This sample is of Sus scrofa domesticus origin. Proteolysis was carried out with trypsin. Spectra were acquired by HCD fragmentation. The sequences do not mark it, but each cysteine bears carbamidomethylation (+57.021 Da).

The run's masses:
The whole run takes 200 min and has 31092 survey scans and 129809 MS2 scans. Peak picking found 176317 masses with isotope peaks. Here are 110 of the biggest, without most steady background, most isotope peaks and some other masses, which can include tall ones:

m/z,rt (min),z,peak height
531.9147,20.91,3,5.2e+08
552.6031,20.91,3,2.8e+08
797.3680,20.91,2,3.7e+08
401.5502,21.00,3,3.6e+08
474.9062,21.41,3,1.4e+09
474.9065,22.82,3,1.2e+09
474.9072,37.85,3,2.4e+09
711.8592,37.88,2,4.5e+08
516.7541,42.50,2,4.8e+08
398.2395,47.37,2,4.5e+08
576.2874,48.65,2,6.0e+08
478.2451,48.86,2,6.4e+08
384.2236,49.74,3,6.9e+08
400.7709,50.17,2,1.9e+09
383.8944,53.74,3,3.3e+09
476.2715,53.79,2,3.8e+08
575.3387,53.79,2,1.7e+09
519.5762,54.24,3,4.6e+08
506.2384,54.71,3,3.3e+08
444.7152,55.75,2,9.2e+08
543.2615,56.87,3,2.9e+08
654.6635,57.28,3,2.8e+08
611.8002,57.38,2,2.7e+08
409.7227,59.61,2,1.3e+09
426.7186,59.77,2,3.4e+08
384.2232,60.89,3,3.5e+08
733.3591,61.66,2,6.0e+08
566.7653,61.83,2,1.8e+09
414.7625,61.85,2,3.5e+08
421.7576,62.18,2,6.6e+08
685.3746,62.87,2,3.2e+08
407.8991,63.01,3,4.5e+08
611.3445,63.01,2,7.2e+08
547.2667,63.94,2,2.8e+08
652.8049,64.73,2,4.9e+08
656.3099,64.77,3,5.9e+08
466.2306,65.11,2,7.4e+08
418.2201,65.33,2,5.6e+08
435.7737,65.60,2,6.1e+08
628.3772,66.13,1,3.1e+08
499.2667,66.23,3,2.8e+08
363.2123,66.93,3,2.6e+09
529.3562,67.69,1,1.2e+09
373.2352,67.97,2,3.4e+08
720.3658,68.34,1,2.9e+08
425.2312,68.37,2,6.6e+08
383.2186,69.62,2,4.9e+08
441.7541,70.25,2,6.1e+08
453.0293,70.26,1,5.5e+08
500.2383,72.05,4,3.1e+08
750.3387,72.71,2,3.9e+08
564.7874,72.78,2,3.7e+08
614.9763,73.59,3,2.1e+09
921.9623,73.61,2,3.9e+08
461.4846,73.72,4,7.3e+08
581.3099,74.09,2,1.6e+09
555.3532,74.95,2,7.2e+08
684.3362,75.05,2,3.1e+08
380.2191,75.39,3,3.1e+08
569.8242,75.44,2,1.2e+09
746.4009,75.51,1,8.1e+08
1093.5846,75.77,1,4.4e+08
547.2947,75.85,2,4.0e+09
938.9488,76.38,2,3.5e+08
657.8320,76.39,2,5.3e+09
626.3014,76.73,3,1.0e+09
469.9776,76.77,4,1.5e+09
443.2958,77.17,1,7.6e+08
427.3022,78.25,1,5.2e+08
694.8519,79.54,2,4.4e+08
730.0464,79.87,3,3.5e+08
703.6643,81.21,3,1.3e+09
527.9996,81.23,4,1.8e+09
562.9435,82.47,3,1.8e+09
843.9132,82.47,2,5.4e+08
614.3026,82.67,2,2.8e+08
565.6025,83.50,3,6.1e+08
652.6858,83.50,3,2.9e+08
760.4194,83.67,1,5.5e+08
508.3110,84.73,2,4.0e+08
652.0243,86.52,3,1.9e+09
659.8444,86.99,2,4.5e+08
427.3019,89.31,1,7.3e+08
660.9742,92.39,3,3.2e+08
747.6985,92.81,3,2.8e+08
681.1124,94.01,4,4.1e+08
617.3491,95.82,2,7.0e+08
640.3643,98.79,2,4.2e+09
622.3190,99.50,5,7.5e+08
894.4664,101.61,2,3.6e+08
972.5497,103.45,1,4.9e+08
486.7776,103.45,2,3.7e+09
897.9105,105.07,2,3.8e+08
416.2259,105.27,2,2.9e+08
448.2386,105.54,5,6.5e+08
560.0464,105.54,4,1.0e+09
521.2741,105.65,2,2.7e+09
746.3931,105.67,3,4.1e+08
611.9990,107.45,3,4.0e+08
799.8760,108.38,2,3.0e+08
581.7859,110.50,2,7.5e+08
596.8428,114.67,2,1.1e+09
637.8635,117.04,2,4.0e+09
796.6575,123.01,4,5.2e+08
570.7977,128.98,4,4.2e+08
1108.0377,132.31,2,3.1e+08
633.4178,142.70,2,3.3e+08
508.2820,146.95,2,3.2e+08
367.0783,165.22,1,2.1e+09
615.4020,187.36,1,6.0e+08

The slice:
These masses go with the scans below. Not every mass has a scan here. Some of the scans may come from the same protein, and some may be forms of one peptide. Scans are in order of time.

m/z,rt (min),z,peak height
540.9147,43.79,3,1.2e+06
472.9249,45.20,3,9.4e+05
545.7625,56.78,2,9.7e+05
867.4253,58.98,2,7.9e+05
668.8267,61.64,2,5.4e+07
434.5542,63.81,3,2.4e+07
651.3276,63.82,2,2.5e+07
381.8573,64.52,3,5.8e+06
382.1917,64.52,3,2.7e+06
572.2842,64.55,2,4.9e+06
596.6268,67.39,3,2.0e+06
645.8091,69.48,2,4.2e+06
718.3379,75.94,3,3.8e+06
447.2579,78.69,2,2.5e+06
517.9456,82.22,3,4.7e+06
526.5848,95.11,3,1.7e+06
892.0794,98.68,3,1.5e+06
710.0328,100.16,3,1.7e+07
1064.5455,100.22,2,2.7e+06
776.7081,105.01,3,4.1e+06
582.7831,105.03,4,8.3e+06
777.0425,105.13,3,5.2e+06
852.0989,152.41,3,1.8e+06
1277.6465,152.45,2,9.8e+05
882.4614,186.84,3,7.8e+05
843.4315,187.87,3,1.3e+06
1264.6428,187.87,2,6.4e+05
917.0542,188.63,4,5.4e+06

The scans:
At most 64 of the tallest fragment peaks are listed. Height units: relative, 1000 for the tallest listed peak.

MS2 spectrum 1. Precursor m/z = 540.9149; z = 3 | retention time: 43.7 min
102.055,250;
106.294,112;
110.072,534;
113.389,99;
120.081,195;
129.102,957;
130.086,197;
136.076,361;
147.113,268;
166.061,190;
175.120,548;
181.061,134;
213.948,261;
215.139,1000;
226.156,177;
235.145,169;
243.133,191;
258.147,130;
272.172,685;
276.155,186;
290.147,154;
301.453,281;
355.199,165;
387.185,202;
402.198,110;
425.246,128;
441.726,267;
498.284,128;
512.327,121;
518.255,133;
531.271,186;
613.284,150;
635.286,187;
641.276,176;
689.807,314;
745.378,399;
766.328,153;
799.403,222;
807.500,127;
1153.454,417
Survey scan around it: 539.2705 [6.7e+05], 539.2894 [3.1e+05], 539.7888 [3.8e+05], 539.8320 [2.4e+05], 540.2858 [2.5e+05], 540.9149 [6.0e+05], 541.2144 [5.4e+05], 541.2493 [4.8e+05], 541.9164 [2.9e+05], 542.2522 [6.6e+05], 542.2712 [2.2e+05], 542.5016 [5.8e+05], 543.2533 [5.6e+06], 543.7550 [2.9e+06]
Candidates:
- LEPKEEEMTEEEK (confidence 0.99)
Annotation:
102.06: immonium E
129.10: y1-18
130.09: y1-17
147.11: y1
215.14: a2
243.13: b2
258.15: y2-18
276.16: y2
355.20: internal-EPK
387.19: y3-18
613.28: internal-PKEEE
635.29: y5
641.28: y10^2
689.81: y11^2
766.33: y6
1153.45: y9

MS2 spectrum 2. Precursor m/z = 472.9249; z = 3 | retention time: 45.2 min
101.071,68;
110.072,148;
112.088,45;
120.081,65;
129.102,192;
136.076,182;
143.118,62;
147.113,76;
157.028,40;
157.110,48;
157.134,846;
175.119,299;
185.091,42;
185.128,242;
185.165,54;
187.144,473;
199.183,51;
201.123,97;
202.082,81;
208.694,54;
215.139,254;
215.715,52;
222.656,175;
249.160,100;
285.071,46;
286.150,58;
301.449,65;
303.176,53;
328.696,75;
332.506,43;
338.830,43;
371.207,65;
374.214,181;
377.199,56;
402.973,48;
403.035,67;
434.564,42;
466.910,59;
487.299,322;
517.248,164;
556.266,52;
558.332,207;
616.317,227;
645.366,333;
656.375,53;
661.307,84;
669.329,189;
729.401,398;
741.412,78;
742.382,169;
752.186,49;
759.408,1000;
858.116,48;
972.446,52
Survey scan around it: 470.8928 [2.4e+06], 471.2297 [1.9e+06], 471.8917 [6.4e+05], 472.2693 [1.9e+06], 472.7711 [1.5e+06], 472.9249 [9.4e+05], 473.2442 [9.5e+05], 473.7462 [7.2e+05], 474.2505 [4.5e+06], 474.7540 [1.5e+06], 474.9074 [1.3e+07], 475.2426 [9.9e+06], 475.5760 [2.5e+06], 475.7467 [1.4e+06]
Candidates:
- RCGVTSVPDIRR at M+1 (confidence 0.45)
- other (confidence 0.55)
Annotation:
112.09: immonium R-17
175.12: y1
222.66: y3^2
328.70: y5^2
466.91: precursor-17^3
556.27: b5-18
656.38: y5
661.31: b6
972.45: b9

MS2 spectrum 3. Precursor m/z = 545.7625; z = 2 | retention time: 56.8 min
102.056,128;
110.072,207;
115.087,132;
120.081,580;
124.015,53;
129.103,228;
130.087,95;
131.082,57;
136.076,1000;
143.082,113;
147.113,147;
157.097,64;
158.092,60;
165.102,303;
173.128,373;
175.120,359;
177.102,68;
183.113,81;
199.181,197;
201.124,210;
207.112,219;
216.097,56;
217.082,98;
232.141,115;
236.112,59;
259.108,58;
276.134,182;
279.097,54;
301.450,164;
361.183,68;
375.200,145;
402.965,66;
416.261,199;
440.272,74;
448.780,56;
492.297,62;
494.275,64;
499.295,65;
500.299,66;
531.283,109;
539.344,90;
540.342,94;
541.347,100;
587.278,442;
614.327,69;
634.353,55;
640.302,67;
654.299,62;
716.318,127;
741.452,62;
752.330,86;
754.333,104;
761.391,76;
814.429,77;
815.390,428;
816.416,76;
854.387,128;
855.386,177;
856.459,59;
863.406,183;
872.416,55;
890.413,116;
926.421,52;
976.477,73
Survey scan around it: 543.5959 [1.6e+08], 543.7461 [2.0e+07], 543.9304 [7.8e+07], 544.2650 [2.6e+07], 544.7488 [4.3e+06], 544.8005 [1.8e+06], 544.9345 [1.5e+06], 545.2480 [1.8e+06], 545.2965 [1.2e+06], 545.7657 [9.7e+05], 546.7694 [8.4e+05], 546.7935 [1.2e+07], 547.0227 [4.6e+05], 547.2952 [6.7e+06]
Candidates:
- FQVEPEEGR (confidence 0.99)
Annotation:
102.06: immonium E
120.08: immonium F
158.09: y1-17
175.12: y1
232.14: y2
259.11: b2-17
276.13: b2
361.18: y3
375.20: b3
587.28: y5
716.32: y6
815.39: y7
926.42: y8-17

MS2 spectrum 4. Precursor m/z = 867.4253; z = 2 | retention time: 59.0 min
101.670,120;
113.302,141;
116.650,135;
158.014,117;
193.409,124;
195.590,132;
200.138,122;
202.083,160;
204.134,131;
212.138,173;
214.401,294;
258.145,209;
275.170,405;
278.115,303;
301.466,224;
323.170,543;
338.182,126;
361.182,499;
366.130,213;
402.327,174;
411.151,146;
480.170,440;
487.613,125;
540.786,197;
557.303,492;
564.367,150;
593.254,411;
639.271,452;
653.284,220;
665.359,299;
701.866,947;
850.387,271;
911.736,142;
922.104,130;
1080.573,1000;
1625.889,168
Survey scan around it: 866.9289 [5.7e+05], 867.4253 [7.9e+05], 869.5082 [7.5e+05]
Candidates:
- SNEPPQPPVTEPANAGK at M+1 (confidence 0.85)
- other (confidence 0.15)
Annotation:
202.08: b2
204.13: y2
258.15: y3-17
275.17: y3
323.17: internal-PPQ
411.15: b4-17
540.79: y11^2
557.30: y6
653.28: b6
701.87: y14^2
1080.57: y11

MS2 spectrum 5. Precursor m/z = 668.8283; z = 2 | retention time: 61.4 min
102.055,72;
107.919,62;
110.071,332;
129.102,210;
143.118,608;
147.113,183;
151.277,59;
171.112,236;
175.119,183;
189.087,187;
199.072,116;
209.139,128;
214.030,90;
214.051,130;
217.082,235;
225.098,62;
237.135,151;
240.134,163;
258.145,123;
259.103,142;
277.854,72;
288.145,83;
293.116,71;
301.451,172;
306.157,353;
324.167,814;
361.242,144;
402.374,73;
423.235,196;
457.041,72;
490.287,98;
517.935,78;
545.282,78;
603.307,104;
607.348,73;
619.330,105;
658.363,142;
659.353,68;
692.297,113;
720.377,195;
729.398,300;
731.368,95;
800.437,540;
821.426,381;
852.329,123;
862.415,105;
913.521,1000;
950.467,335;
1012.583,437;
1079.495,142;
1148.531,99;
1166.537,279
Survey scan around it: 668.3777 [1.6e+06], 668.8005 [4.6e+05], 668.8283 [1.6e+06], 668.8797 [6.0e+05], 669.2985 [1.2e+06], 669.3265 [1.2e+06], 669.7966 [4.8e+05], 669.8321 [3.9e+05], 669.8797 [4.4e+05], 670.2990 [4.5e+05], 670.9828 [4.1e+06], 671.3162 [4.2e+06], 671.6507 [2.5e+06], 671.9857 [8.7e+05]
Candidates:
- GLSEETTEETLK (confidence 0.99)
Annotation:
102.06: immonium E
129.10: y1-18
143.12: a2
147.11: y1
171.11: b2
240.13: b3-18
258.15: b3
361.24: y3
490.29: y4
619.33: y5
720.38: y6
821.43: y7
950.47: y8
1079.50: y9
1148.53: y10-18
1166.54: y10
Further peaks fit a co-eluting peptide: VSHVLAALQAGNR [z=2] - y1 175.12, b3 324.17, b4 423.24, y5 545.28, y6 658.36, y7 729.40, y8 800.44, y9 913.52, y10 1012.58

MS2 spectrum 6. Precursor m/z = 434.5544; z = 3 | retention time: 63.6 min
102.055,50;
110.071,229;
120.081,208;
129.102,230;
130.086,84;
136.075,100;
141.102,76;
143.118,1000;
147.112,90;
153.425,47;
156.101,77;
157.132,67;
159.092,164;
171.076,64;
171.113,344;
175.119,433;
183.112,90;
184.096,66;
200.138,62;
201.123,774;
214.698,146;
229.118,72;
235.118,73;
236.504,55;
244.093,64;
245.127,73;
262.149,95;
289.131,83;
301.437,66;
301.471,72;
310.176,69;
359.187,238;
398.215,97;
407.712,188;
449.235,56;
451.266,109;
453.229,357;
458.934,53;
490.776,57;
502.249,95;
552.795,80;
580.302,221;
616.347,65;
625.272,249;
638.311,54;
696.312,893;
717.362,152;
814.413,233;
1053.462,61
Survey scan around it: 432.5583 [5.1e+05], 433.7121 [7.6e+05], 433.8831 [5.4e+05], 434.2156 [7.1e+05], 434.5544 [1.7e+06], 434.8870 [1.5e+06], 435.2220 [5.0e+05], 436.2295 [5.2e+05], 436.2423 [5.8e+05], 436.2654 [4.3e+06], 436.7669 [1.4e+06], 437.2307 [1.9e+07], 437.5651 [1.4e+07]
Candidates:
- DIASTPHELYR (confidence 0.99)
Annotation:
102.06: immonium E
110.07: immonium H
136.08: immonium Y
175.12: y1
201.12: a2
229.12: b2
359.19: y5^2
407.71: y6^2
449.24: y7-18^2
451.27: y3
580.30: y4
717.36: y5
814.41: y6

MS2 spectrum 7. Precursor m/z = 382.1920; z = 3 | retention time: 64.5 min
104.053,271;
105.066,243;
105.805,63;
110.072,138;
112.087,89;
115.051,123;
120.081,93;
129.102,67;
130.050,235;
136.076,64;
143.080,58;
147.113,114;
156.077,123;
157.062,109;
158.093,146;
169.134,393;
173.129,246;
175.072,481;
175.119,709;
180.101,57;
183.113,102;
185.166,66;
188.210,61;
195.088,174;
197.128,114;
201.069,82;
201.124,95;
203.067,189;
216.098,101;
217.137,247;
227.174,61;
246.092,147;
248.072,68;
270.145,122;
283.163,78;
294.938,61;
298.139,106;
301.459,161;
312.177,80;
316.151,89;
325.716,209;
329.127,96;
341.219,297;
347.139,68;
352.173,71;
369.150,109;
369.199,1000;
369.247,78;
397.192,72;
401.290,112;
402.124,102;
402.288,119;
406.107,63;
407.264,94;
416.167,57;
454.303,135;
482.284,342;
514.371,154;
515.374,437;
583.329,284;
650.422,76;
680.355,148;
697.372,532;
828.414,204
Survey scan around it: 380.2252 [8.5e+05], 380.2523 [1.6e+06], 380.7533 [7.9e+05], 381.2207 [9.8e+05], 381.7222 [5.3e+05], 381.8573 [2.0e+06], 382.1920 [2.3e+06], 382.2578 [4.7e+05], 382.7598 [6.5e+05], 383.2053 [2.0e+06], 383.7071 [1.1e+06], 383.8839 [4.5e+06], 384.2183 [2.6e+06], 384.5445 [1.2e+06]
Candidates:
- DSIMNTIGHR at M+1 (confidence 0.99)
Annotation:
104.05: immonium M
110.07: immonium H
112.09: immonium R-17
158.09: y1-17
173.13: internal-SI-28
175.07: a2
175.12: y1
183.11: internal-SI-18
195.09: internal-GH
201.12: internal-SI
203.07: b2
216.10: internal-NT
246.09: internal-MN
283.16: y5-18^2
298.14: b3-18
312.18: y2
316.15: b3
329.13: internal-MNT-18
347.14: internal-MNT
352.17: y3-17
369.20: y3
482.28: y4
583.33: y5
680.36: y6-17
697.37: y6
828.41: y7

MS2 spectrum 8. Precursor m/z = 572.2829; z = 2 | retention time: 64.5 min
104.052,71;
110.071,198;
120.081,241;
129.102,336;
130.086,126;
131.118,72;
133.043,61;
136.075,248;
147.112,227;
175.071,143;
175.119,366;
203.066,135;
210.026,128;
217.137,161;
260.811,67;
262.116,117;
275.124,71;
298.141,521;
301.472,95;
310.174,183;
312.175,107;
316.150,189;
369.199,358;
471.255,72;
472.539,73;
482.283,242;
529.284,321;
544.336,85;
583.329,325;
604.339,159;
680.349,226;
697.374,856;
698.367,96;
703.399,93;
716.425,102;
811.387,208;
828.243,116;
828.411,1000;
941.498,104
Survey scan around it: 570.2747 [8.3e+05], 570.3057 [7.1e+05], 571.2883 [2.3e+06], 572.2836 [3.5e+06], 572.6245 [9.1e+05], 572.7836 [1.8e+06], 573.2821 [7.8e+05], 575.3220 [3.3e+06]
Candidates:
- DSIMNTIGHR (confidence 0.99)
Annotation:
104.05: immonium M
110.07: immonium H
175.07: a2
175.12: y1
203.07: b2
298.14: b3-18
312.18: y2
316.15: b3
369.20: y3
471.26: y8^2
482.28: y4
583.33: y5
680.35: y6-17
697.37: y6
811.39: y7-17
828.41: y7
941.50: y8

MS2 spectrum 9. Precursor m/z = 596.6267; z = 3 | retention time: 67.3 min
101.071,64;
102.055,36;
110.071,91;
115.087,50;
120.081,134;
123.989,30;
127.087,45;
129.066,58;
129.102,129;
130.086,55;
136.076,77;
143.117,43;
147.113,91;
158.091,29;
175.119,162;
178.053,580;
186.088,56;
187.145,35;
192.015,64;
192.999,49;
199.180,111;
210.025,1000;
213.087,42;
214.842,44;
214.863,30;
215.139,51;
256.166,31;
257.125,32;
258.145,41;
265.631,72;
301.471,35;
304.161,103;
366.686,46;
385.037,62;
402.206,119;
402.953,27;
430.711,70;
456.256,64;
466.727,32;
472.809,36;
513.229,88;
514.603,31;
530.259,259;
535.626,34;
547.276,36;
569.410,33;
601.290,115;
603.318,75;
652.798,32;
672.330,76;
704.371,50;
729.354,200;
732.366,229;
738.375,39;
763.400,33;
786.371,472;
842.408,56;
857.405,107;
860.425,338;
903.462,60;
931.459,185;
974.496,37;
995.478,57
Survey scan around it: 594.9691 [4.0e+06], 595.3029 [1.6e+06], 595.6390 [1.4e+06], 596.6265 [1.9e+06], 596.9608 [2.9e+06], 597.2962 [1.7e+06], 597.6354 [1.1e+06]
Candidates:
- RLDAFEAGAAGGAAPEER (confidence 0.99)
Annotation:
101.07: internal-AG-28
102.06: immonium E
120.08: immonium F
127.09: b2-17^2
129.07: internal-AG
158.09: y1-17
175.12: y1
186.09: internal-AGG
257.13: internal-GAAG
265.63: y4^2
304.16: y2
366.69: b6^2
402.21: b7^2
430.71: b8^2
456.26: b4
513.23: y4-17
530.26: y4
601.29: y5
603.32: b5
672.33: y6
704.37: a6
729.35: y7
732.37: b6
786.37: y8
842.41: b8-18
857.41: y9
860.43: b8
903.46: a9
931.46: b9

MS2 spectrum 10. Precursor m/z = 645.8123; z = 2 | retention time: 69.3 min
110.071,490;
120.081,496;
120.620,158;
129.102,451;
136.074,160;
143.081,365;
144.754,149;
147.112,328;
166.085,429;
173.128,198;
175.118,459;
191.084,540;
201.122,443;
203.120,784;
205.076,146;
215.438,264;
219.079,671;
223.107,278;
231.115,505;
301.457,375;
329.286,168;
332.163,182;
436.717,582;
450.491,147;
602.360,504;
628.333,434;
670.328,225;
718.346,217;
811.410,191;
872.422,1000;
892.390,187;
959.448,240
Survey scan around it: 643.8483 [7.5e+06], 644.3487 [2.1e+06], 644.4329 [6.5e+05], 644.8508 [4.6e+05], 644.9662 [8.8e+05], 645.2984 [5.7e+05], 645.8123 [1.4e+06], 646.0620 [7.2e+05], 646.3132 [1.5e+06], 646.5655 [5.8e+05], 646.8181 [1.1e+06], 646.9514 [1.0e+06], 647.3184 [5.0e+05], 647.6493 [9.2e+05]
Candidates:
- SMLSPGGSCGPIK (confidence 0.90)
Annotation:
129.10: y1-18
147.11: y1
191.08: a2
219.08: b2
332.16: b3
436.72: y9^2
718.35: y7
872.42: y9
959.45: y10

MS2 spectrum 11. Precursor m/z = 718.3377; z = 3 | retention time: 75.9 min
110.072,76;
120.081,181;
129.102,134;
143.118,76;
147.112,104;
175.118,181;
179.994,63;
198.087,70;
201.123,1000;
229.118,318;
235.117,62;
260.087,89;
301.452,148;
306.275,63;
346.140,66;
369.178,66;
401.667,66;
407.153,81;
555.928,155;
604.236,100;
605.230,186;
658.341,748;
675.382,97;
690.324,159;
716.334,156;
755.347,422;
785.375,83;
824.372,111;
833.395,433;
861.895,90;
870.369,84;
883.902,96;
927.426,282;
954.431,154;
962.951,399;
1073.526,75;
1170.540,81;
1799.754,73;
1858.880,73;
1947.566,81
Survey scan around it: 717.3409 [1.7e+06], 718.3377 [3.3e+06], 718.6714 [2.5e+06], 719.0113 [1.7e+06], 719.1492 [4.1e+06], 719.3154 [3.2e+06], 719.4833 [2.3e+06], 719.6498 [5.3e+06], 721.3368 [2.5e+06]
Compared with scan 6, this peptide measures about 851.35 Da heavier. The peaks in common include scan 6's b2 and y1. Shifted by that mass, divided by the ion's charge: scan 6's y6^2 to 833.40 (y13^2 here).
Candidates:
- DIASTPHELYRN(+0.98)NYATMR (confidence 0.85)
- other (confidence 0.15)
Annotation:
110.07: immonium H
175.12: y1
201.12: a2
229.12: b2
235.12: internal-PH
369.18: b4-18
716.33: y11^2
755.35: y6
833.40: y13^2
870.37: y7
883.90: y14^2
927.43: y15^2
954.43: y16-17^2
962.95: y16^2

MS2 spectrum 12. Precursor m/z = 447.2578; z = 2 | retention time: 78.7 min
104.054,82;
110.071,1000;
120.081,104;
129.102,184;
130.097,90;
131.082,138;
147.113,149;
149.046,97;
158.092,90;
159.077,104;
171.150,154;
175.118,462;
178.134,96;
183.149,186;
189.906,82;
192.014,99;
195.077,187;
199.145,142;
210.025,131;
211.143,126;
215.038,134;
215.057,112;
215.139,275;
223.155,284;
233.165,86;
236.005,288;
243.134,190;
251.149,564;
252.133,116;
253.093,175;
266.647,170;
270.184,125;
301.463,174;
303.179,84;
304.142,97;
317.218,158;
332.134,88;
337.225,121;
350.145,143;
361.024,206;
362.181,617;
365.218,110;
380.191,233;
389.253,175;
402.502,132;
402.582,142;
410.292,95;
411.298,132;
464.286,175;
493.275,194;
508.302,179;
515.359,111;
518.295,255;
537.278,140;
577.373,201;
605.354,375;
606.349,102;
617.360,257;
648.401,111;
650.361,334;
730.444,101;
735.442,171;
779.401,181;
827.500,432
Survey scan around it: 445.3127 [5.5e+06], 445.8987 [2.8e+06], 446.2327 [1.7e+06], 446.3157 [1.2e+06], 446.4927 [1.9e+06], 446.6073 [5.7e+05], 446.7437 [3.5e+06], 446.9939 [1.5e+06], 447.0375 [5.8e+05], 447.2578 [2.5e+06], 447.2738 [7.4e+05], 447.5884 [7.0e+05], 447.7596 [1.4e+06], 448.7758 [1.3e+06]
Candidates:
- ASSAIFGLK (confidence 0.90)
Annotation:
120.08: immonium F
129.10: y1-18
131.08: a2
147.11: y1
159.08: b2
317.22: y3
464.29: y4
577.37: y5
648.40: y6
735.44: y7

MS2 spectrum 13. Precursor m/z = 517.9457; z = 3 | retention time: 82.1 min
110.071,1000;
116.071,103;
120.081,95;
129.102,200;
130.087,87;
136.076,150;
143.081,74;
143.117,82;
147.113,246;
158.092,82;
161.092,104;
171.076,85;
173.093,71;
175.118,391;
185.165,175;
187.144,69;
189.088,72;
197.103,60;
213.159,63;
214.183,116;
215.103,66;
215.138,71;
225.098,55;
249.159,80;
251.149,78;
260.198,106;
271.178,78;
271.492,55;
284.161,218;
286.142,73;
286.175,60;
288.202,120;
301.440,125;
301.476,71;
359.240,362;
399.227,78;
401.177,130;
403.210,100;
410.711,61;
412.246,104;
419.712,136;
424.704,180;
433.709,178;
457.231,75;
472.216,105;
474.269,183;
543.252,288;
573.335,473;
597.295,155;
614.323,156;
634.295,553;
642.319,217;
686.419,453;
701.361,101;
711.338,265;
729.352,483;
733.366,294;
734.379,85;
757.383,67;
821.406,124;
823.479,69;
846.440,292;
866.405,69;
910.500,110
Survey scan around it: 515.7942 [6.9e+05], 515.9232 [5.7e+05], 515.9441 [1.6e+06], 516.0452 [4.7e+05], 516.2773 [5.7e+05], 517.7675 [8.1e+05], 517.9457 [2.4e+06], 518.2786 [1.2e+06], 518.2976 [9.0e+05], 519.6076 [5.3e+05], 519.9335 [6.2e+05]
Candidates:
- REDAAVSHLVDALR (confidence 0.99)
Annotation:
110.07: immonium H
143.08: internal-AA
158.09: y1-17
175.12: y1
185.17: internal-LV-28
197.10: internal-SH-28
213.16: internal-LV
215.10: internal-VD
225.10: internal-SH
251.15: internal-HL
271.18: y2-17
286.14: internal-VDA
288.20: y2
359.24: y3
401.18: b3
412.25: y7^2
424.70: b8-18^2
433.71: b8^2
472.22: b4
474.27: y4
543.25: b5
573.34: y5
597.30: b11^2
614.32: a6
642.32: b6
686.42: y6
701.36: a7
711.34: b7-18
729.35: b7
823.48: y7
866.41: b8

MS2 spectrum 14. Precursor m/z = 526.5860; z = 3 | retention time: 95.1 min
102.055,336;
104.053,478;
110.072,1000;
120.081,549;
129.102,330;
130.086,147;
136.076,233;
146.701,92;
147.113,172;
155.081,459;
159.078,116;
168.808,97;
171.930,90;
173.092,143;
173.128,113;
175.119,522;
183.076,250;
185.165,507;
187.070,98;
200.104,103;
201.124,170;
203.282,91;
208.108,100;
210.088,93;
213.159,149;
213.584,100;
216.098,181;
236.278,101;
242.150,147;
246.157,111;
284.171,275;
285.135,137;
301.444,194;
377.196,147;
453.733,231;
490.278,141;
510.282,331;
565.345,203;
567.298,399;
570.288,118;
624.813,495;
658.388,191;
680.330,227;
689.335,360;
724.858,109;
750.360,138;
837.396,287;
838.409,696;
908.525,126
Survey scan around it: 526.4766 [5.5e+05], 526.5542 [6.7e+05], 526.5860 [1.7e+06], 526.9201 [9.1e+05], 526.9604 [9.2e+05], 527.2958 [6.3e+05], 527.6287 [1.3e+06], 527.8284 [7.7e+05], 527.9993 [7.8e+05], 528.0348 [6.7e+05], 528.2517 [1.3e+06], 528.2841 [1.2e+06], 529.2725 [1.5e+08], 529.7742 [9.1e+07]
Candidates:
- EAEDNIREMLMAR (confidence 0.99)
Annotation:
102.06: a1
104.05: immonium M
173.09: a2
175.12: y1
183.08: b2-18
246.16: y2
377.20: y3
453.73: y7^2
490.28: y4
510.28: y8^2
567.30: y9^2
624.81: y10^2
680.33: y11-18^2
689.34: y11^2
724.86: y12^2
750.36: y6

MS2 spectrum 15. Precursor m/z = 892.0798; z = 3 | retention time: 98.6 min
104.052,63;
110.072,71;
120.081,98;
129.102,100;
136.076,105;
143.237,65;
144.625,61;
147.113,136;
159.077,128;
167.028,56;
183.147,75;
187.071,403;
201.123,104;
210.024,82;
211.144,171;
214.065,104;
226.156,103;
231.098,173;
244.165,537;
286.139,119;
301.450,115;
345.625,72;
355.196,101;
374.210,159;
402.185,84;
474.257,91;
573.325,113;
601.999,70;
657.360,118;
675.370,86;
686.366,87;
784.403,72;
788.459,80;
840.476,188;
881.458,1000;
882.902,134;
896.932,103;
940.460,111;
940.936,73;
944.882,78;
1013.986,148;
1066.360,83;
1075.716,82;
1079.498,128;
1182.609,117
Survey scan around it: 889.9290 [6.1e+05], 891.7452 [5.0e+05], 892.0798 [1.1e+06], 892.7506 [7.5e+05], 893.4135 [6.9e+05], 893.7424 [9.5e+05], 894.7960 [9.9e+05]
Candidates:
- GEVTEMFSYEESNSKDPVAVTEPK at M+1 (confidence 0.99)
Annotation:
104.05: immonium M
120.08: immonium F
129.10: y1-18
136.08: immonium Y
147.11: y1
159.08: a2
187.07: b2
201.12: internal-VT
226.16: y2-18
231.10: internal-TE
244.17: y2
286.14: b3
355.20: y3-18
474.26: y4
573.33: y5
686.37: y13^2
840.48: y8
896.93: y16^2
940.46: y17^2
1013.99: y18^2
1079.50: y19^2

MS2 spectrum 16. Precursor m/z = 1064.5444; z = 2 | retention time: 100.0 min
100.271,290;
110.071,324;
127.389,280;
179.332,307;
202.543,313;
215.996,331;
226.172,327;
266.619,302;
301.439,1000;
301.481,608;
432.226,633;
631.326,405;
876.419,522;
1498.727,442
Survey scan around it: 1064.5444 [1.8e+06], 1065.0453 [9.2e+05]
Candidates:
- VNFAVVITDGHVTGSPCGGIK (confidence 0.60)
- other (confidence 0.40)
Annotation:
110.07: immonium H
432.23: b4
631.33: y6
876.42: y9
1498.73: y15

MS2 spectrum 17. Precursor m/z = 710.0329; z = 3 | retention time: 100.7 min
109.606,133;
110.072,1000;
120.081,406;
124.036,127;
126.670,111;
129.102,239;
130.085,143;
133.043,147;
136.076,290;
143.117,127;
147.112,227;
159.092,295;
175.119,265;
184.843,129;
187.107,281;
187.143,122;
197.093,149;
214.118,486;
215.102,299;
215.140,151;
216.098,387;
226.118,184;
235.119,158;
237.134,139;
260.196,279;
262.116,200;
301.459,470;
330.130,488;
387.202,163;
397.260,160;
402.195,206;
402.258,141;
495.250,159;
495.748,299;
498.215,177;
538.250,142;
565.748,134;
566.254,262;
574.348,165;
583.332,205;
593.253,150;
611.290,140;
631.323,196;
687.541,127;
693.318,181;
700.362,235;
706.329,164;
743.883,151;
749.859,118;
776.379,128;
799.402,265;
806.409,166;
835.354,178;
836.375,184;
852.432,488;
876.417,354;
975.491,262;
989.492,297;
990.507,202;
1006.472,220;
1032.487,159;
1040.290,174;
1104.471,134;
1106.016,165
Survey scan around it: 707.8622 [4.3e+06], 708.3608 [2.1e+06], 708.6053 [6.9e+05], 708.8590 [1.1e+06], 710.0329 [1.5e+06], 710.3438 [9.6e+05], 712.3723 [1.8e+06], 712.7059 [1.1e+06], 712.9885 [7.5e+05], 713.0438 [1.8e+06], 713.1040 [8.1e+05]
Candidates:
- VNFAVVITDGHVTGSPCGGIK (confidence 0.90)
Annotation:
110.07: immonium H
120.08: immonium F
129.10: y1-18
130.09: y1-17
133.04: immonium C(cam)
147.11: y1
197.09: b2-17
214.12: b2
260.20: y2
631.32: y6
799.40: y16^2
876.42: y9
975.49: y10

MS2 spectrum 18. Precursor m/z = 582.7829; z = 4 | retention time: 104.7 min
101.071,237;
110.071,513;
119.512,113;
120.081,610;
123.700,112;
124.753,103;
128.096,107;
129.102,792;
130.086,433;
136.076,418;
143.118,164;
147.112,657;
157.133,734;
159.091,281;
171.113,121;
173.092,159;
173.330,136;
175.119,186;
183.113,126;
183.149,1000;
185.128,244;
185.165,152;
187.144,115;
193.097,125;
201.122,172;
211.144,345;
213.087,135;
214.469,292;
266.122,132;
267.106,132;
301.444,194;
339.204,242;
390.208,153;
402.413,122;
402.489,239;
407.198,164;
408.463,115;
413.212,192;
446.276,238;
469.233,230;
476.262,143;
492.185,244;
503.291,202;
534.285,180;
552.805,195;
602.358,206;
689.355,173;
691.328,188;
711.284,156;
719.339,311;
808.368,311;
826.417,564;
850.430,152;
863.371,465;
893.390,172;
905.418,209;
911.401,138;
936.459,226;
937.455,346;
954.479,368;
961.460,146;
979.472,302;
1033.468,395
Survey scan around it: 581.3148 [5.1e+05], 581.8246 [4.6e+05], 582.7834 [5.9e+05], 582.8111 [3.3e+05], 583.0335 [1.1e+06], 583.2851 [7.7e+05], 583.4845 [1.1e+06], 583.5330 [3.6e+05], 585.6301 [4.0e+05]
Candidates:
- ALCNHDVTVTAIGIGDMFHEK (confidence 0.90)
Annotation:
110.07: immonium H
120.08: immonium F
129.10: y1-18
130.09: y1-17
147.11: y1
157.13: a2
185.13: b2
413.21: y3
691.33: y5
711.28: b6
863.37: y7
893.39: b8-18
911.40: b8
1033.47: y9

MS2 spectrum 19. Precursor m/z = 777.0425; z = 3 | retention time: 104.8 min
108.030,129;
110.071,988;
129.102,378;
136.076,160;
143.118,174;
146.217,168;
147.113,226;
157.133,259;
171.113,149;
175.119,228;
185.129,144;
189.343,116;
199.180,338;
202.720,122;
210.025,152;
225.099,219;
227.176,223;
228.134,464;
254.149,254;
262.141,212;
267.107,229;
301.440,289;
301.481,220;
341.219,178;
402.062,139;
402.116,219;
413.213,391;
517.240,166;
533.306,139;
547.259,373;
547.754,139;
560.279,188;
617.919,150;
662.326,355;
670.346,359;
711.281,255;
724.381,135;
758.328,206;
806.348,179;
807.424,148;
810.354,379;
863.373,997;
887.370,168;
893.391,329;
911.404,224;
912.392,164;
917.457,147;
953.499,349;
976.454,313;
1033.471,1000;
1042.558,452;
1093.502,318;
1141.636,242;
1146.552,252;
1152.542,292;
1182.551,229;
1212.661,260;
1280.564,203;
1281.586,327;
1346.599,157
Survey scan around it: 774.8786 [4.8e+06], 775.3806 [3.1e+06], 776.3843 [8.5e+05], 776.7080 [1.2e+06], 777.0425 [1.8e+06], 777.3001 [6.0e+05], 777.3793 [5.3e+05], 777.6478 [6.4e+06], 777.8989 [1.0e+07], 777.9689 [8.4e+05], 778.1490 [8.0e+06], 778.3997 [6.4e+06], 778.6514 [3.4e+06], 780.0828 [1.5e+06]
Candidates:
- ALCNHDVTVTAIGIGDMFHEK at M+1 (confidence 0.99)
Annotation:
110.07: immonium H
129.10: y1-18
143.12: internal-IG-28
147.11: y1
157.13: a2
171.11: internal-IG
185.13: b2
228.13: internal-GIG
267.11: internal-HE
341.22: internal-IGIG
413.21: y3
517.24: y9^2
547.26: b10-18^2
547.75: b10-17^2
560.28: y4
711.28: b6
724.38: b14-18^2
806.35: y6
810.35: b7
863.37: y7
893.39: b8-18
911.40: b8
976.45: y8
1033.47: y9
1093.50: b10-18
1146.55: y10
1182.55: b11

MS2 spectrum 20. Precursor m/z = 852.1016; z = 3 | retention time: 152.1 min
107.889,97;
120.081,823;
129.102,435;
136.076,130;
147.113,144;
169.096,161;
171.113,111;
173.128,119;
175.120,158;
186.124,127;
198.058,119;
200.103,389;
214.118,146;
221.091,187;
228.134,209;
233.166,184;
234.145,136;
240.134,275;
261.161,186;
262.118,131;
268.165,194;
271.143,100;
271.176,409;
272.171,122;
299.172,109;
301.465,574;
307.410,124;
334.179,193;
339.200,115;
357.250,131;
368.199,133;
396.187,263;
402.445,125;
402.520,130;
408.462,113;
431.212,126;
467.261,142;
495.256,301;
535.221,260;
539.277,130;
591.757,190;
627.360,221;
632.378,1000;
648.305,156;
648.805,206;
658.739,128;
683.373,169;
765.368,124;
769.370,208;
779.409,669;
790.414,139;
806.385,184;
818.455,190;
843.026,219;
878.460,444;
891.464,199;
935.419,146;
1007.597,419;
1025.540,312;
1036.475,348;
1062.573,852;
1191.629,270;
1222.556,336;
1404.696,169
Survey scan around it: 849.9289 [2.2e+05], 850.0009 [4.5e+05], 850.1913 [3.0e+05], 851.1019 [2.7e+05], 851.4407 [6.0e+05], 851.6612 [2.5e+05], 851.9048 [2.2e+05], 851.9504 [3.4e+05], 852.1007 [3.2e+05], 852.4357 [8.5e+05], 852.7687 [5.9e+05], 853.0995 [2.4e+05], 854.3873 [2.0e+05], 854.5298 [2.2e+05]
Candidates:
- (-17.03)-QKVEATEPTTSFNLFVGNLNFSK (confidence 0.90)
Annotation:
120.08: immonium F
129.10: y1-18
147.11: y1
234.15: y2
240.13: b2
339.20: b3
495.26: y4
539.28: b5
765.37: b14^2
769.37: b7
779.41: y7
878.46: y8
1025.54: y9
Further peaks fit a co-eluting peptide: AAGVNVEPFWPGLFAK [z=2] - b3 200.10, b4 299.17, y6 632.38, y7 818.46, y9 1062.57

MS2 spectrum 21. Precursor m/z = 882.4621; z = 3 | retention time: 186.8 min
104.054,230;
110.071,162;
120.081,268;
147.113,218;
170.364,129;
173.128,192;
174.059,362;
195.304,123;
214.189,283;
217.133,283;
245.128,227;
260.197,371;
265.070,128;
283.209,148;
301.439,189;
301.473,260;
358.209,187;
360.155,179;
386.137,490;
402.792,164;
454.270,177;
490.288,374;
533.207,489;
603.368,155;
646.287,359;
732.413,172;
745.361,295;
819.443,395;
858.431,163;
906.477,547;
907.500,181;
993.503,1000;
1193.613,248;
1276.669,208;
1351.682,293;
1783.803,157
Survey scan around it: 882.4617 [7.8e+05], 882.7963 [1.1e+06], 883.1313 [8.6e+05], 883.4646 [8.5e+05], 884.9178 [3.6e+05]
Candidates:
- (+42.01)-MDPFLVLLHSVSASLSSSELTELK (confidence 0.99)
Annotation:
104.05: immonium M
110.07: immonium H
120.08: immonium F
147.11: y1
174.06: b1
217.13: internal-PF-28
245.13: internal-PF
260.20: y2
358.21: internal-PFL
360.16: internal-DPF
386.14: b3
490.29: y4
533.21: b4
603.37: y5
646.29: b5
732.41: y6
745.36: b6
819.44: y7
858.43: b7
906.48: y8
993.50: y9
1193.61: y11
1276.67: b11-18
1351.68: y13

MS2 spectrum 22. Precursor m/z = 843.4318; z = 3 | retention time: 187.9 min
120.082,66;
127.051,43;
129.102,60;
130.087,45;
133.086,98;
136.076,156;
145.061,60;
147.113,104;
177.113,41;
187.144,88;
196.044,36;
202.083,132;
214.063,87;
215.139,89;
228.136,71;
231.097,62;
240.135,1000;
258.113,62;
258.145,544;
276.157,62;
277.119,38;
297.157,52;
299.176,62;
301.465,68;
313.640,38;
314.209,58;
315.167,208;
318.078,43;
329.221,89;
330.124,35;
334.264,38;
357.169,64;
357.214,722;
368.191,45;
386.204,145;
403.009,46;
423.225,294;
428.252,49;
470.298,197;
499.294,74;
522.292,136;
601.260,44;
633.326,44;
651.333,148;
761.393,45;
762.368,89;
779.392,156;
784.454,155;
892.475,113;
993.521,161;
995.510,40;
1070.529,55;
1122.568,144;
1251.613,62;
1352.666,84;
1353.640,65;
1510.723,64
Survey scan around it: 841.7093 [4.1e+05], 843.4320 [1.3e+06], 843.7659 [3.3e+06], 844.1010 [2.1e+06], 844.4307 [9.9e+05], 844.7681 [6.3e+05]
Candidates:
- (+43.01)-TLVLSNLAYSATEETLQEVFEK (confidence 0.90)
Annotation:
120.08: immonium F
129.10: y1-18
130.09: y1-17
136.08: immonium Y
145.06: b1
147.11: y1
187.14: internal-TL-28
202.08: internal-SN
215.14: internal-TL
228.14: internal-NL
231.10: internal-TE
240.14: b2-18
258.15: b2
276.16: y2
277.12: internal-FE
297.16: internal-LSN-18
315.17: internal-LSN
329.22: a3
357.21: b3
386.20: internal-SNLA
423.23: y3
428.25: internal-LSNL
470.30: b4
522.29: y4
633.33: y5-18
651.33: y5
761.39: y6-18
762.37: y6-17
779.39: y6
784.45: b7
892.48: y7
993.52: y8
1122.57: y9
1251.61: y10
1352.67: y11
1510.72: y13

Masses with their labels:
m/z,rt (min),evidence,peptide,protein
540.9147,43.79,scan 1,LEPKEEEMTEEEK,Transcription elongation regulator 1 (A0A4X1SY11)
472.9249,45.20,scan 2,RCGVTSVPDIRR at M+1 (only a guess),"ILKAP, if the peptide is right"
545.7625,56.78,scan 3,FQVEPEEGR,FMO5
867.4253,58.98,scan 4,SNEPPQPPVTEPANAGK at M+1,General transcription factor II-I (A0A8D0HYJ6)
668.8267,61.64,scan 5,GLSEETTEETLK,Nucleolin (A0A480E602)
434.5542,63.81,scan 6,DIASTPHELYR,Collagen alpha-2(VI) chain (A0A480W6C8)
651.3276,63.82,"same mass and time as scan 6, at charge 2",DIASTPHELYR,Collagen alpha-2(VI) chain (A0A480W6C8)
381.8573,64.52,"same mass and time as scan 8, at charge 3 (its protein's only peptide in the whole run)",DSIMNTIGHR,ECI1 (rests on one peptide)
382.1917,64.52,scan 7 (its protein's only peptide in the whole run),DSIMNTIGHR at M+1,ECI1 (rests on one peptide)
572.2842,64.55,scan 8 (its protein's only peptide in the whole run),DSIMNTIGHR,ECI1 (rests on one peptide)
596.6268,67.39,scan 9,RLDAFEAGAAGGAAPEER,FADD
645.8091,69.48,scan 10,SMLSPGGSCGPIK,General transcription factor II-I (A0A8D0HYJ6)
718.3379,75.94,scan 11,DIASTPHELYRN(+0.98)NYATMR,Collagen alpha-2(VI) chain (A0A480W6C8)
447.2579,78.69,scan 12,ASSAIFGLK,ILKAP
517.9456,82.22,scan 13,REDAAVSHLVDALR,FADD
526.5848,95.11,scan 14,EAEDNIREMLMAR,PFDN1
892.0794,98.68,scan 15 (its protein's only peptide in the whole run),GEVTEMFSYEESNSKDPVAVTEPK at M+1,HM13 (rests on one peptide)
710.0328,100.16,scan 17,VNFAVVITDGHVTGSPCGGIK,Collagen alpha-2(VI) chain (A0A480W6C8)
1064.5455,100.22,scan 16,VNFAVVITDGHVTGSPCGGIK (uncertain),"Collagen alpha-2(VI) chain (A0A480W6C8), if the peptide is right"
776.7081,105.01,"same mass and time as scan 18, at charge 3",ALCNHDVTVTAIGIGDMFHEK,Collagen alpha-2(VI) chain (A0A480W6C8)
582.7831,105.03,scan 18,ALCNHDVTVTAIGIGDMFHEK,Collagen alpha-2(VI) chain (A0A480W6C8)
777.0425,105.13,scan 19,ALCNHDVTVTAIGIGDMFHEK at M+1,Collagen alpha-2(VI) chain (A0A480W6C8)
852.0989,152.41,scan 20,(-17.03)-QKVEATEPTTSFNLFVGNLNFSK,Nucleolin (A0A480E602)
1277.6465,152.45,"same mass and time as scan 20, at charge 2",(-17.03)-QKVEATEPTTSFNLFVGNLNFSK,Nucleolin (A0A480E602)
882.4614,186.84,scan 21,(+42.01)-MDPFLVLLHSVSASLSSSELTELK,FADD
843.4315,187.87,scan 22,(+43.01)-TLVLSNLAYSATEETLQEVFEK,Nucleolin (A0A480E602)
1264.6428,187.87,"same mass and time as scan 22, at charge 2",(+43.01)-TLVLSNLAYSATEETLQEVFEK,Nucleolin (A0A480E602)
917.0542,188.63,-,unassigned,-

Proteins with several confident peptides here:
- Scans 4 and 10: 2 peptides of General transcription factor II-I (A0A8D0HYJ6). These scans cover residues 441-453 and 541-557 of its 1213 residues.
- Scans 5, 20 and 22: 3 peptides of Nucleolin (A0A480E602). These scans cover residues 309-331, 500-521 and 591-602 of its 794 residues.
- Scans 6, 11, 17, 18 and 19: 4 peptides of Collagen alpha-2(VI) chain (A0A480W6C8). These scans cover residues 162-182, 211-228 and 754-774 of its 1027 residues. Scan 16 may belong here too.
- Scans 9, 13 and 21: 3 peptides of FAS-associated death domain protein (FADD, A0A4X1SI57). These scans cover residues 1-24, 78-95 and 153-166 of its 211 residues.